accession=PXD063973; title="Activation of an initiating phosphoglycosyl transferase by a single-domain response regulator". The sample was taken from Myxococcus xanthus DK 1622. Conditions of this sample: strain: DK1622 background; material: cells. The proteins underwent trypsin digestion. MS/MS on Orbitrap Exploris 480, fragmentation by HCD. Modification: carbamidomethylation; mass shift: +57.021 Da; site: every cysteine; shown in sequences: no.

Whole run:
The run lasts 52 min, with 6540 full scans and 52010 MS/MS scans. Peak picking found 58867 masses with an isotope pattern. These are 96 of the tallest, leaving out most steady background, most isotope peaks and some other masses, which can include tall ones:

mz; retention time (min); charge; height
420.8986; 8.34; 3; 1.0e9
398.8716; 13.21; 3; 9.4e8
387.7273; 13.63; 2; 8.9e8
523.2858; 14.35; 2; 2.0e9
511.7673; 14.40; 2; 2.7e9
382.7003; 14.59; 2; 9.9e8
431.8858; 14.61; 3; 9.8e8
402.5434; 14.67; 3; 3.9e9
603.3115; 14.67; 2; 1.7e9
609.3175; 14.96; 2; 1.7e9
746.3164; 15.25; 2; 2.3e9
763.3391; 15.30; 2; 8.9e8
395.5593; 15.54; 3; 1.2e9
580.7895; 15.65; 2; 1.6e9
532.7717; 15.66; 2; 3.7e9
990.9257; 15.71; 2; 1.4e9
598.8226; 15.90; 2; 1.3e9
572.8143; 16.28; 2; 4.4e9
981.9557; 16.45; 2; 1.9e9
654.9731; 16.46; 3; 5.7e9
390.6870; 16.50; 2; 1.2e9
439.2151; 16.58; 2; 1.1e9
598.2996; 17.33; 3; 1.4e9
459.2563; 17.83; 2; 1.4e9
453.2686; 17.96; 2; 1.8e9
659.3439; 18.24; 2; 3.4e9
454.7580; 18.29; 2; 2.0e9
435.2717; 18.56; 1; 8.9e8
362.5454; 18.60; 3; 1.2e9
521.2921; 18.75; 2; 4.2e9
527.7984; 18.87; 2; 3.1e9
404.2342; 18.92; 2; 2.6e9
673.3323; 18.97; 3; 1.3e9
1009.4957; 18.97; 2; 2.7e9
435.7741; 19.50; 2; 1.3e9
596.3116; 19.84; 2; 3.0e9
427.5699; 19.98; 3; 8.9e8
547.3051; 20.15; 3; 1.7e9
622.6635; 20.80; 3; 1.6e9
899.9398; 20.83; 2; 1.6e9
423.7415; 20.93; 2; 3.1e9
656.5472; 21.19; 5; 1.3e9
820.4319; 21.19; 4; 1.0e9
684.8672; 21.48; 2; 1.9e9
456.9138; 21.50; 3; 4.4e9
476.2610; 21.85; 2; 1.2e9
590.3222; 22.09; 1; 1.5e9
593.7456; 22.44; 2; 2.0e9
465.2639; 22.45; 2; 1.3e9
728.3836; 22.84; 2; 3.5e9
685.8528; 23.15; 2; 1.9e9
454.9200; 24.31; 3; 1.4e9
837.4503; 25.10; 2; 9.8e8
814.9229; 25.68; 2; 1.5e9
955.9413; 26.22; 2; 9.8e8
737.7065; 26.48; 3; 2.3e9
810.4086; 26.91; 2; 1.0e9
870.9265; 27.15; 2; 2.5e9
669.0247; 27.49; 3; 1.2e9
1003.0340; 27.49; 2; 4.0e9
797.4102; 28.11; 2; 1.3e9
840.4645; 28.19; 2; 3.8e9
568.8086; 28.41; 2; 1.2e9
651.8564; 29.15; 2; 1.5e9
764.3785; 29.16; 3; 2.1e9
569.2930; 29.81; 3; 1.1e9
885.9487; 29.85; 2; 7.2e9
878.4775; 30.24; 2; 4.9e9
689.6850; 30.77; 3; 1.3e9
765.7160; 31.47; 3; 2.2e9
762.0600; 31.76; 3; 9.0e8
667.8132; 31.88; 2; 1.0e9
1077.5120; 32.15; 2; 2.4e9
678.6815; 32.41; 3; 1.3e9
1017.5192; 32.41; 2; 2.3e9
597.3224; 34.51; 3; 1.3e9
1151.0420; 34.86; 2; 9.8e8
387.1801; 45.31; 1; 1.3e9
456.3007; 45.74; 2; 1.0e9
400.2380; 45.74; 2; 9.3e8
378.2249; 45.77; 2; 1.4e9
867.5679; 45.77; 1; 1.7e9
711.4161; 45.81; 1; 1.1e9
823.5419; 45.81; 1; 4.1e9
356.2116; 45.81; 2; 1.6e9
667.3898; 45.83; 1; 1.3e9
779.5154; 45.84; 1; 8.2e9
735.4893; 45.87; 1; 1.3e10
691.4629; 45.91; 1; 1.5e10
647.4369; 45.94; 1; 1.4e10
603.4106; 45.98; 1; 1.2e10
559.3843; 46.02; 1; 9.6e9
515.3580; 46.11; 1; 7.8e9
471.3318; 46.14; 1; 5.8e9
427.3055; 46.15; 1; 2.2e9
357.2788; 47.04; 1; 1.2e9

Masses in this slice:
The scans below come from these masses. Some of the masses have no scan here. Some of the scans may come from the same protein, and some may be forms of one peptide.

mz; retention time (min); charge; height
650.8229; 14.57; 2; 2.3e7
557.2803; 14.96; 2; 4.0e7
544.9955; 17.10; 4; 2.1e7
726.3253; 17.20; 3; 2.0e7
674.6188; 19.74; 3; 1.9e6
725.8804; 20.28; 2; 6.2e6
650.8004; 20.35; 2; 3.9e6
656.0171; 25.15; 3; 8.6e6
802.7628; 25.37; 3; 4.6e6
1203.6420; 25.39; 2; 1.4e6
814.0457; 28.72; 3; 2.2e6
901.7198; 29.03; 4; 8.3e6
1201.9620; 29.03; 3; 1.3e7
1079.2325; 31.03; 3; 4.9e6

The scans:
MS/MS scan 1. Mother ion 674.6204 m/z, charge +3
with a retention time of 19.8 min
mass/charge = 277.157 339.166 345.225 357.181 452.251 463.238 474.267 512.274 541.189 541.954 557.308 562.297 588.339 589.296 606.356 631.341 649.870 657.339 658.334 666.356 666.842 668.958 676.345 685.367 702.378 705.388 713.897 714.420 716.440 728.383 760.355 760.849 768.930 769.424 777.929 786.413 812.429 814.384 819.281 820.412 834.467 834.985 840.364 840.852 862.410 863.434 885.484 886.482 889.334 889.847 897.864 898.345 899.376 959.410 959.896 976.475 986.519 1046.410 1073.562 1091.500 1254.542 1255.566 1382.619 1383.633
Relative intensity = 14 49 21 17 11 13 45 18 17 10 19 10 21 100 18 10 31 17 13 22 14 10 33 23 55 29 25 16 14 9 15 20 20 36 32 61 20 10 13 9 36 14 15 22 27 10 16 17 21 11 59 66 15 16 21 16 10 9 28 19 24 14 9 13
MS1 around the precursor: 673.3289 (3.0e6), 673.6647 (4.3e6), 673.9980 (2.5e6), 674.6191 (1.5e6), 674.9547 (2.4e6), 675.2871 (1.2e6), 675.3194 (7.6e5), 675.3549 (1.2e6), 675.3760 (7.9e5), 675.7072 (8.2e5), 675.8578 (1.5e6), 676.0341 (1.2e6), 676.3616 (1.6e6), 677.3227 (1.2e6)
Fragment matches: 345.225: y3, 474.267: y4, 589.296: y5, 702.378: y6, 862.410: y7, 1091.500: y9, 1254.542: y10, 1382.619: y11, 840.364: y13 2+, 897.864: y14 2+, 1046.410: b8, 1383.633: y11 isotope
Candidate sequences:
* NLN[+0.9840]CHQYDNCLDEAVR | fairly confident
From: Uncharacterized protein (MXAN_4033, Q1D561)

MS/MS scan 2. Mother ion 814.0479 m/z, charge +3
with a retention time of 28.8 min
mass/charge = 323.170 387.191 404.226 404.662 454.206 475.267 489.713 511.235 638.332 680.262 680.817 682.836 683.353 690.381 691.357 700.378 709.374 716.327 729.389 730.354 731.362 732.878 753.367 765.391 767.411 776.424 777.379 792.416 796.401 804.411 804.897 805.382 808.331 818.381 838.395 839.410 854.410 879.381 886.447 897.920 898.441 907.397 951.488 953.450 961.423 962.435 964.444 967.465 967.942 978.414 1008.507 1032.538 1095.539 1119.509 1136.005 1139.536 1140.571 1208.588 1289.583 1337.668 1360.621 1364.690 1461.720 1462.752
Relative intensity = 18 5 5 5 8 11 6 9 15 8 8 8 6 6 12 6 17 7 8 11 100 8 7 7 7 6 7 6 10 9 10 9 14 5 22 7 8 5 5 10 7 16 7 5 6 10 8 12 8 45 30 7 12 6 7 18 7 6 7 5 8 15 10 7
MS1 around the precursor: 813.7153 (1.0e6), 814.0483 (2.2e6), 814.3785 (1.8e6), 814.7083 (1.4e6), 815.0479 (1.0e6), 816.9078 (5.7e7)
Fragment matches: 404.226: y3, 475.267: y4, 638.332: y5, 709.374: y6, 838.395: y7, 951.488: y8, 1008.507: y9, 1139.536: y10, 1364.690: y12, 682.836: y12 2+, 1461.720: y13, 731.362: y13 2+, 680.262: b5, 907.397: b7, 978.414: b8, 691.357: y6-H2O, 879.381: a7, 323.170: int(PPQ), 511.235: int(PPQMG)
Candidate sequences:
* CPMYQQVAPPQMGLEAYATQR as its M+1 isotope | confident
From: Uncharacterized protein (MXAN_4033, Q1D561)

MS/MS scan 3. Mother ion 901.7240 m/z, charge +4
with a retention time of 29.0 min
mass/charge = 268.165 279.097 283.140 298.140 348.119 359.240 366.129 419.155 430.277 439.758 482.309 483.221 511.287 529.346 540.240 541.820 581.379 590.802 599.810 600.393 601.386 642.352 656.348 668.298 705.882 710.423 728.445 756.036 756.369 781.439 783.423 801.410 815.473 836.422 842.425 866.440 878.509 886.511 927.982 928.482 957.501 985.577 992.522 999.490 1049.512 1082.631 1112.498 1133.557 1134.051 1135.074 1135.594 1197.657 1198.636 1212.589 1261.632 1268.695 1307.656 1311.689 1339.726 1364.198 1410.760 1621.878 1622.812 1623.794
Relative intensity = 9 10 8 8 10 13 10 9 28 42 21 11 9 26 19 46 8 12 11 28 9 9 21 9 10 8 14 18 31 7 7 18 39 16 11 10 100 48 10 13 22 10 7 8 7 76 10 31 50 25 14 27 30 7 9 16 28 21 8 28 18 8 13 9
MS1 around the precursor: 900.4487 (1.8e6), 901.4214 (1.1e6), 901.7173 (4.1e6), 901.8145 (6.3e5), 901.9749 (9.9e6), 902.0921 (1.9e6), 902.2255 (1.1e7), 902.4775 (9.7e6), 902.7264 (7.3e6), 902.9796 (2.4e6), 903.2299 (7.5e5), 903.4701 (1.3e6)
Fragment matches: 359.240: y3, 430.277: y4, 529.346: y5, 728.445: y7, 815.473: y8, 886.511: y9, 985.577: y10, 1082.631: y11, 541.820: y11 2+, 1197.657: y12, 1268.695: y13, 1339.726: y14, 1621.878: y17, 801.410: b7, 957.501: b9, 599.810: b12 2+, 1311.689: b13, 656.348: b13 2+, 1410.760: b14, 705.882: b14 2+, 927.982: b19 2+, 1261.632: b26 2+, 590.802: b12-H2O 2+, 268.165: int(PVA), 283.140: int(QGP), 483.221: int(PQAAD), 511.287: int(PSGLVG), 928.482: b19 2+ isotope
Candidate sequences:
* VDRTESLVGPSGLVGSSNVQGPQAADPVASQAVAIAR | confident
From: Uncharacterized protein (MXAN_2436, Q1D9L7)

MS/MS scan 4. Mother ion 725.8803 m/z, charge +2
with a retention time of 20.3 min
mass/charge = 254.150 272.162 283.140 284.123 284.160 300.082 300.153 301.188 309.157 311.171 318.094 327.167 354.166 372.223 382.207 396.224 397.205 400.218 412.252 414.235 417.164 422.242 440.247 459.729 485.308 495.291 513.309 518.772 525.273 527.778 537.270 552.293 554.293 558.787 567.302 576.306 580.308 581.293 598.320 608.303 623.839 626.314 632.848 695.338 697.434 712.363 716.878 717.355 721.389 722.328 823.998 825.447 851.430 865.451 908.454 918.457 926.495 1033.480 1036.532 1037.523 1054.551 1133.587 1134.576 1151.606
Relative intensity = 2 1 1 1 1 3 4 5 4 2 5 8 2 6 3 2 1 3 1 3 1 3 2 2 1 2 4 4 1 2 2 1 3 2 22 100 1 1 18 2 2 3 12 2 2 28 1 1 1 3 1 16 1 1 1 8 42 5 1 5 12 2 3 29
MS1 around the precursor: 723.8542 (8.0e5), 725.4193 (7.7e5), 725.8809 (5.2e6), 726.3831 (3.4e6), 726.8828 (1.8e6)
Fragment matches: 301.188: y3, 372.223: y4, 598.320: y6, 712.363: y7, 825.447: y8, 926.495: y9, 1054.551: y10, 527.778: y10 2+, 1151.606: y11, 576.306: y11 2+, 632.848: y12 2+, 300.153: b3, 397.205: b4, 626.314: b6, 284.160: y3-NH3, 580.308: y6-H2O, 581.293: y6-NH3, 695.338: y7-NH3, 1037.523: y10-NH3, 518.772: y10-H2O 2+, 1133.587: y11-H2O, 1134.576: y11-NH3, 567.302: y11-H2O 2+, 623.839: y12-H2O 2+, 608.303: b6-H2O, 721.389: b7-H2O, 272.162: a3, 716.878: precursor-H2O 2+, 309.157: int(PQT-H2O), 327.167: int(PQT), 440.247: int(LPQT), 554.293: int(PQTIN)
Candidate sequences:
* ADLPQTINPEAGPK | confident
From: Uncharacterized protein (MXAN_4033, Q1D561)

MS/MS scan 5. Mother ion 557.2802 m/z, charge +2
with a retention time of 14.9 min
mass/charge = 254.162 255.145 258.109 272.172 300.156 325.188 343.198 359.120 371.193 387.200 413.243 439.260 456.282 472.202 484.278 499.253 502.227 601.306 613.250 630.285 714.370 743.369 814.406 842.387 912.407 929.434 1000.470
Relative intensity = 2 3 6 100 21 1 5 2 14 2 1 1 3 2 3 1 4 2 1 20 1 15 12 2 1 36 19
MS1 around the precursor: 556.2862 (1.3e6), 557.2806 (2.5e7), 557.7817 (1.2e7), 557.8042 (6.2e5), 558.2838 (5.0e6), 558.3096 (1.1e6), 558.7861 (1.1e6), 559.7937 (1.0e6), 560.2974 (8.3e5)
Fragment matches: 272.172: y2, 387.200: y3, 502.227: y4, 630.285: y5, 743.369: y6, 814.406: y7, 929.434: y8, 1000.470: y9, 300.156: b3, 371.193: b4, 484.278: b5, 842.387: b8, 254.162: y2-H2O, 255.145: y2-NH3, 912.407: y8-NH3, 343.198: a4, 456.282: a5, 258.109: int(ADA), 359.120: int(QDD), 472.202: int(LQDD)
Candidate sequences:
* IADALQDDPR | confident
From: Uncharacterized protein (MXAN_2436, Q1D9L7)

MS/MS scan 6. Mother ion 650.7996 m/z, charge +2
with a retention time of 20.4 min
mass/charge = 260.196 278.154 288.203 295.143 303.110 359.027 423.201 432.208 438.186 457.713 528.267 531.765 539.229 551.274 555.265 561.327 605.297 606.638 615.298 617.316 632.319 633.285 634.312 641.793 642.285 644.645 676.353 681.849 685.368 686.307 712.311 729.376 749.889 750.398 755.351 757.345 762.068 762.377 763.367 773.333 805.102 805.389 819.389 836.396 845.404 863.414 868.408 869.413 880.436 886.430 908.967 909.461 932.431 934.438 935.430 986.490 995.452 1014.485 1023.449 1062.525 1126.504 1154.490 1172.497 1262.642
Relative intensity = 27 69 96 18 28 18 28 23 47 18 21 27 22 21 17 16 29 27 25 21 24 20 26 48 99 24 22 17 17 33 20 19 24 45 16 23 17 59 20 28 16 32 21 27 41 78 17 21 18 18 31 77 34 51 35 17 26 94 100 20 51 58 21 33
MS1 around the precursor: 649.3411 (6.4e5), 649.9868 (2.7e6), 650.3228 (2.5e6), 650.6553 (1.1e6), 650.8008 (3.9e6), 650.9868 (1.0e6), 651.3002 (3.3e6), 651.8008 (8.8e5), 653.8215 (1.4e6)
Fragment matches: 278.154: y2, 438.186: y3, 539.229: y4, 686.307: y5, 773.333: y6, 528.267: b4, 615.298: b5, 762.377: b6, 863.414: b7, 432.208: b7 2+, 1023.449: b8, 1154.490: b9, 845.404: b7-H2O, 423.201: b7-H2O 2+, 995.452: a8, 641.793: precursor-H2O 2+, 642.285: precursor-NH3 2+
Candidate sequences:
* RGWQSFTCMK | confident
From: Uncharacterized protein (MXAN_4033, Q1D561)
Looks chimeric with: MGNFHVSIKEEDEATLK [z=3] - 260.196: y2, 561.327: y5, 676.353: y6, 805.389: y7, 886.430: b8, 934.438: y8, 1062.525: y9, 1262.642: y11

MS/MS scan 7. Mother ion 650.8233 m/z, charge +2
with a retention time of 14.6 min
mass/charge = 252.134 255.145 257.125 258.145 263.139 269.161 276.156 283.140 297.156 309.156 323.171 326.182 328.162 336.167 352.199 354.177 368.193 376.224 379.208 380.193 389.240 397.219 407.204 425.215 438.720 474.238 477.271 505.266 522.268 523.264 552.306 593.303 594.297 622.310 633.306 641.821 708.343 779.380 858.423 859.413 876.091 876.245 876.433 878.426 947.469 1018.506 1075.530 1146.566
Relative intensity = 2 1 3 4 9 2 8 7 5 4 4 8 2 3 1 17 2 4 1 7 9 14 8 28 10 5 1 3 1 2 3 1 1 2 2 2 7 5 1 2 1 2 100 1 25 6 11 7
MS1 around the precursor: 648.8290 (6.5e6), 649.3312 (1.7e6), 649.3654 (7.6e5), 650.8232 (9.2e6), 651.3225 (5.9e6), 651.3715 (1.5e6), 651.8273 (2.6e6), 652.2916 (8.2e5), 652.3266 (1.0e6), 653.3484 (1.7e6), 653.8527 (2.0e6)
Fragment matches: 523.264: y5, 594.297: y6, 708.343: y8, 779.380: y9, 876.433: y10, 438.720: y10 2+, 947.469: y11, 474.238: y11 2+, 1018.506: y12, 1075.530: y13, 1146.566: y14, 622.310: y15 2+, 283.140: b4, 354.177: b5, 425.215: b6, 522.268: b7, 593.303: b8, 633.306: y7-H2O, 858.423: y10-H2O, 859.413: y10-NH3, 336.167: b5-H2O, 407.204: b6-H2O, 255.145: a4, 326.182: a5, 397.219: a6, 641.821: precursor-H2O 2+, 257.125: int(AGGA), 297.156: int(PAGA), 368.193: int(PAGAA)
Candidate sequences:
* GPAGAAPAGGASFGGR | confident
From: Uncharacterized protein (MXAN_2436, Q1D9L7)

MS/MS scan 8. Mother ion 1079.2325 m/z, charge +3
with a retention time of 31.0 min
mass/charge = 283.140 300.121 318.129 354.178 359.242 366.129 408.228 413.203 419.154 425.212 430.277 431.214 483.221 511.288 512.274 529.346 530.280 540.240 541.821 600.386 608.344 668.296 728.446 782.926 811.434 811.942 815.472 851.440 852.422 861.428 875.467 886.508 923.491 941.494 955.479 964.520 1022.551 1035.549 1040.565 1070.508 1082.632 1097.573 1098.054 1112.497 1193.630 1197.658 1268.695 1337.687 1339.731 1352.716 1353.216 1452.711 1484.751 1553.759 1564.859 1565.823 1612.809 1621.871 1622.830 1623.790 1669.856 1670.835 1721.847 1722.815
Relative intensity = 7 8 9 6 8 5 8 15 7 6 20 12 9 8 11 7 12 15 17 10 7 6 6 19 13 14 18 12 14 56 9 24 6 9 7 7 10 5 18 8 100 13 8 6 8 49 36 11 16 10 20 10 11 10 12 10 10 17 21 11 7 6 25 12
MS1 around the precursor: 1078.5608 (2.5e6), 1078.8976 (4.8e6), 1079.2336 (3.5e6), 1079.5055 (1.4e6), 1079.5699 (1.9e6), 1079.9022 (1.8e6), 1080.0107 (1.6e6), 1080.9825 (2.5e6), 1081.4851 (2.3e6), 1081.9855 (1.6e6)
Fragment matches: 359.242: y3, 430.277: y4, 529.346: y5, 600.386: y6, 728.446: y7, 815.472: y8, 886.508: y9, 1082.632: y11, 541.821: y11 2+, 1197.658: y12, 1268.695: y13, 1339.731: y14, 1564.859: y16, 782.926: y16 2+, 1621.871: y17, 811.434: y17 2+, 875.467: y18 2+, 1352.716: y29 2+, 318.129: b3, 431.214: b4, 530.280: b5, 941.494: b10, 1040.565: b11, 1097.573: b12, 1484.751: b16, 1612.809: b17, 1669.856: b18, 300.121: b3-H2O, 413.203: b4-H2O, 512.274: b5-H2O, 923.491: b10-H2O, 1022.551: b11-H2O, 283.140: int(QGP), 354.178: int(GPQA), 483.221: int(PQAAD), 511.288: int(PSGLVG), 811.942: y17 2+ isotope, 1353.216: y29 2+ isotope
Candidate sequences:
* TESLVGPSGLVGSSNVQGPQAADPVASQAVAIAR as its M+2 isotope | confident
From: Uncharacterized protein (MXAN_2436, Q1D9L7)

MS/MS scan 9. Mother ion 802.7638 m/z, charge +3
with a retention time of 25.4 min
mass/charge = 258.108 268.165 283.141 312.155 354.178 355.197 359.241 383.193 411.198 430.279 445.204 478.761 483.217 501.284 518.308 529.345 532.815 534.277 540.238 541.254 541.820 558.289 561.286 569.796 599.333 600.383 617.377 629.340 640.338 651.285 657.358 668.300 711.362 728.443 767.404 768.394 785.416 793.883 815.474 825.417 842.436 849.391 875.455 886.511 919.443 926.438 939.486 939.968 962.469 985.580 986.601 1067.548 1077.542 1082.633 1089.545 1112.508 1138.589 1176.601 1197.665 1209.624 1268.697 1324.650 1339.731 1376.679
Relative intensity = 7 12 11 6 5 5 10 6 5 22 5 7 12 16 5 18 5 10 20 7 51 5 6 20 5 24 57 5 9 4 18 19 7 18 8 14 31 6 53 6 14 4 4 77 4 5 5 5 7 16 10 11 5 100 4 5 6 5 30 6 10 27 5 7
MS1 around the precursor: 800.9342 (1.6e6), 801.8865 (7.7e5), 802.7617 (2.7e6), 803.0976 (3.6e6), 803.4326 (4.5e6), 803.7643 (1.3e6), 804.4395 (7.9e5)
Relative to scan 3, the neutral mass is about 1197.60 Da lighter. Recurring here: that scan's y8, y9, y10, y11, y11 2+, y12, y13 and y14.
Fragment matches: 359.241: y3, 430.279: y4, 529.345: y5, 600.383: y6, 728.443: y7, 815.474: y8, 886.511: y9, 985.580: y10, 1082.633: y11, 541.820: y11 2+, 1197.665: y12, 599.333: y12 2+, 1268.697: y13, 1339.731: y14, 558.289: b6, 657.358: b7, 785.416: b8, 842.436: b9, 939.486: b10, 1067.548: b11, 1138.589: b12, 1209.624: b13, 1324.650: b14, 532.815: y11-H2O 2+, 767.404: b8-H2O, 768.394: b8-NH3, 825.417: b9-NH3, 258.108: int(AAD), 268.165: int(PVA), 283.141: int(QGP), 312.155: int(DPV), 354.178: int(GPQA), 355.197: int(PVAS), 383.193: int(ADPV), 411.198: int(QGPQ), 483.217: int(PQAAD)
Candidate sequences:
* LVGSSNVQGPQAADPVASQAVAIAR | confident
From: Uncharacterized protein (MXAN_2436, Q1D9L7)

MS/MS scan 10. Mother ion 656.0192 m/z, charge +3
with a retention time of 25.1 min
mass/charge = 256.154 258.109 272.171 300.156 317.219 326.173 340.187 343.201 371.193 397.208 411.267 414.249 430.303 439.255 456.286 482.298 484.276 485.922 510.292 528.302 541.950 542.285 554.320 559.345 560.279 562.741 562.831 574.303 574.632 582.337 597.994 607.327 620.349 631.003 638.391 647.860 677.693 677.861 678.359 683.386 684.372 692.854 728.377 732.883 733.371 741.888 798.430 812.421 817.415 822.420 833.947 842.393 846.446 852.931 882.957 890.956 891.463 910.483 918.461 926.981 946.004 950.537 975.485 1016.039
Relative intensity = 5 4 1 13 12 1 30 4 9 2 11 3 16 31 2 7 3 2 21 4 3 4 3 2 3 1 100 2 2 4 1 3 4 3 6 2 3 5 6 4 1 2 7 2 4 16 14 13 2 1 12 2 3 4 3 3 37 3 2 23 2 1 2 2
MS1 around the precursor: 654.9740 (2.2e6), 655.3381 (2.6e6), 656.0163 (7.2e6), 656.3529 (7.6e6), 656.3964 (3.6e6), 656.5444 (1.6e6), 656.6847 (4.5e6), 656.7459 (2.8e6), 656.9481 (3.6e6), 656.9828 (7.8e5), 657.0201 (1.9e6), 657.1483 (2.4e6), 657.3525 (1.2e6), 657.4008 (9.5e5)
Relative to scan 5, the neutral mass is about 852.49 Da heavier. Shared peaks include that scan's b3, b4, b5 and b8.
Fragment matches: 562.831: y9 2+, 620.349: y10 2+, 677.861: y11 2+, 741.888: y12 2+, 798.430: y13 2+, 833.947: y14 2+, 891.463: y15 2+, 926.981: y16 2+, 300.156: b3, 371.193: b4, 484.276: b5, 842.393: b8, 554.320: y9-NH3 2+, 732.883: y12-H2O 2+, 733.371: y12-NH3 2+, 918.461: y16-NH3 2+, 343.201: a4, 258.109: int(ADA), 678.359: y11 2+ isotope
Candidate sequences:
* IADALQDDPRLNQVLER | confident
From: Uncharacterized protein (MXAN_2436, Q1D9L7)
Looks chimeric with: RGQGPETTIVHHAAPAPVAASVGVEYTAPAAPR [z=5] - 272.171: y2, 414.249: y4, 582.337: y6, 683.386: y7, 846.446: y8, 975.485: y9

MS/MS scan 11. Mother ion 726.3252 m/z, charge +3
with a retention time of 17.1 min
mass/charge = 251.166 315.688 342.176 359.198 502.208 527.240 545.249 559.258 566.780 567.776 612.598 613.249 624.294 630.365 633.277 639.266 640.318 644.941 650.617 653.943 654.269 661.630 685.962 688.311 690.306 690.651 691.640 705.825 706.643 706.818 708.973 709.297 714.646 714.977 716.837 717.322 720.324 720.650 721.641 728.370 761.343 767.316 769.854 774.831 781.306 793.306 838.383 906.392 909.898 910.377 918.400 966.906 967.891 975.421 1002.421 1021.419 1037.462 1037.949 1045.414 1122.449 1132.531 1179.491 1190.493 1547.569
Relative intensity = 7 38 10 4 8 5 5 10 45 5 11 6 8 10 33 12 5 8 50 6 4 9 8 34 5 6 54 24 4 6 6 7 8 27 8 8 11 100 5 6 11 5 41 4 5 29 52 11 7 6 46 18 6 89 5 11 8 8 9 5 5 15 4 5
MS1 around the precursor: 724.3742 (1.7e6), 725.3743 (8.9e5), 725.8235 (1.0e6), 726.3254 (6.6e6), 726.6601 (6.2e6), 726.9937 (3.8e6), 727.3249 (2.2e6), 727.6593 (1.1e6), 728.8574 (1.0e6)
Fragment matches: 251.166: y4 2+, 630.365: y5, 315.688: y5 2+, 566.780: y9 2+, 624.294: y10 2+, 705.825: y11 2+, 769.854: y12 2+, 838.383: y13 2+, 918.400: y14 2+, 612.598: y14 3+, 975.421: y15 2+, 650.617: y15 3+, 688.311: y16 3+, 342.176: b3, 502.208: b4, 639.266: b5, 1045.414: b8, 728.370: y6-NH3, 761.343: y12-NH3 2+, 966.906: y15-NH3 2+, 720.324: precursor-H2O 3+, 720.650: precursor-NH3 3+
Candidate sequences:
* NLNCHQYDNCLDEAVRR | confident
From: Uncharacterized protein (MXAN_4033, Q1D561)
Looks chimeric with: TGLGTDICPSCNR [z=2] - 633.277: y5, 793.306: y6, 906.392: y7, 1021.419: y8, 1179.491: y10

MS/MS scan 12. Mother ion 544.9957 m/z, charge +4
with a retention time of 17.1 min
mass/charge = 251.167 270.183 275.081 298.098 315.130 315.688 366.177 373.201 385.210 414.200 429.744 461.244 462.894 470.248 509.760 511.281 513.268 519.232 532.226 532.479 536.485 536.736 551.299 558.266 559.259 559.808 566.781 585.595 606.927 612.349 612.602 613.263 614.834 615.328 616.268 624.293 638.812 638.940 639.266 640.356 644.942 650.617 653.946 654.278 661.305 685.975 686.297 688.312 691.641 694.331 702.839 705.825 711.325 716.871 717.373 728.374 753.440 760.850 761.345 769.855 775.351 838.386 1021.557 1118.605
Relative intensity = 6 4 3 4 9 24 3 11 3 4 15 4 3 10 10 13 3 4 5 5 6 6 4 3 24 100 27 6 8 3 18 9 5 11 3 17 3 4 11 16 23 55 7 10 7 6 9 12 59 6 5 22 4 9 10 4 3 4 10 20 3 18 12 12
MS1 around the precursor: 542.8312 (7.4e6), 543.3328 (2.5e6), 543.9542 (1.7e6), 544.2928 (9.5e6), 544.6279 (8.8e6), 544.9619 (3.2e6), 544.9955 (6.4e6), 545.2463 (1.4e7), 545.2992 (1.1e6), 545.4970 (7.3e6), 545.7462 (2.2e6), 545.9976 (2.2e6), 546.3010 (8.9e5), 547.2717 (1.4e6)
The same neutral mass as scan 11, in a different charge state and at about the same time. The peaks in common include scan 11's y9 2+, y10 2+, y11 2+, y12 2+, y13 2+, y14 3+, y15 3+ and y16 3+.
Fragment matches: 251.167: y4 2+, 315.688: y5 2+, 373.201: y6 2+, 429.744: y7 2+, 509.760: y8 2+, 566.781: y9 2+, 624.293: y10 2+, 705.825: y11 2+, 769.855: y12 2+, 838.386: y13 2+, 559.259: y13 3+, 612.602: y14 3+, 650.617: y15 3+, 688.312: y16 3+, 639.266: b5, 728.374: y6-NH3, 558.266: y9-NH3 2+, 760.850: y12-H2O 2+, 761.345: y12-NH3 2+, 275.081: int(NC), 298.098: int(CH)
Candidate sequences:
* NLNCHQYDNCLDEAVRR | confident
From: Uncharacterized protein (MXAN_4033, Q1D561)

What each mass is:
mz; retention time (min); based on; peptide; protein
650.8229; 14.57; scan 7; GPAGAAPAGGASFGGR; Uncharacterized protein (Q1D9L7)
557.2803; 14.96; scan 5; IADALQDDPR; Uncharacterized protein (Q1D9L7)
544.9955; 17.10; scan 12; NLNCHQYDNCLDEAVRR; Uncharacterized protein (Q1D561)
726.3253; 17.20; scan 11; NLNCHQYDNCLDEAVRR; Uncharacterized protein (Q1D561)
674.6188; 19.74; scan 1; NLN[+0.9840]CHQYDNCLDEAVR; Uncharacterized protein (Q1D561)
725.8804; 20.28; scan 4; ADLPQTINPEAGPK; Uncharacterized protein (Q1D561)
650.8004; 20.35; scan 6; RGWQSFTCMK; Uncharacterized protein (Q1D561)
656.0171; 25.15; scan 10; IADALQDDPRLNQVLER; Uncharacterized protein (Q1D9L7)
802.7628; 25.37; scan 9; LVGSSNVQGPQAADPVASQAVAIAR; Uncharacterized protein (Q1D9L7)
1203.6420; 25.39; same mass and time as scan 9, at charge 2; LVGSSNVQGPQAADPVASQAVAIAR; Uncharacterized protein (Q1D9L7)
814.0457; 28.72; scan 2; CPMYQQVAPPQMGLEAYATQR as its M+1 isotope; Uncharacterized protein (Q1D561)
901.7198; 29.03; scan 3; VDRTESLVGPSGLVGSSNVQGPQAADPVASQAVAIAR; Uncharacterized protein (Q1D9L7)
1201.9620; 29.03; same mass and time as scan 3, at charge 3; VDRTESLVGPSGLVGSSNVQGPQAADPVASQAVAIAR; Uncharacterized protein (Q1D9L7)
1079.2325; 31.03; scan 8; TESLVGPSGLVGSSNVQGPQAADPVASQAVAIAR as its M+2 isotope; Uncharacterized protein (Q1D9L7)

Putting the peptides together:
- Scans 1, 2, 4, 6, 11 and 12: 5 peptides of Uncharacterized protein (MXAN_4033, Q1D561). These scans cover residues 6-19 and 28-74 of its 77 residues.
- Scans 3, 5, 7, 8, 9 and 10: 6 peptides of Uncharacterized protein (MXAN_2436, Q1D9L7). These scans cover residues 20-72 and 109-125 of its 131 residues.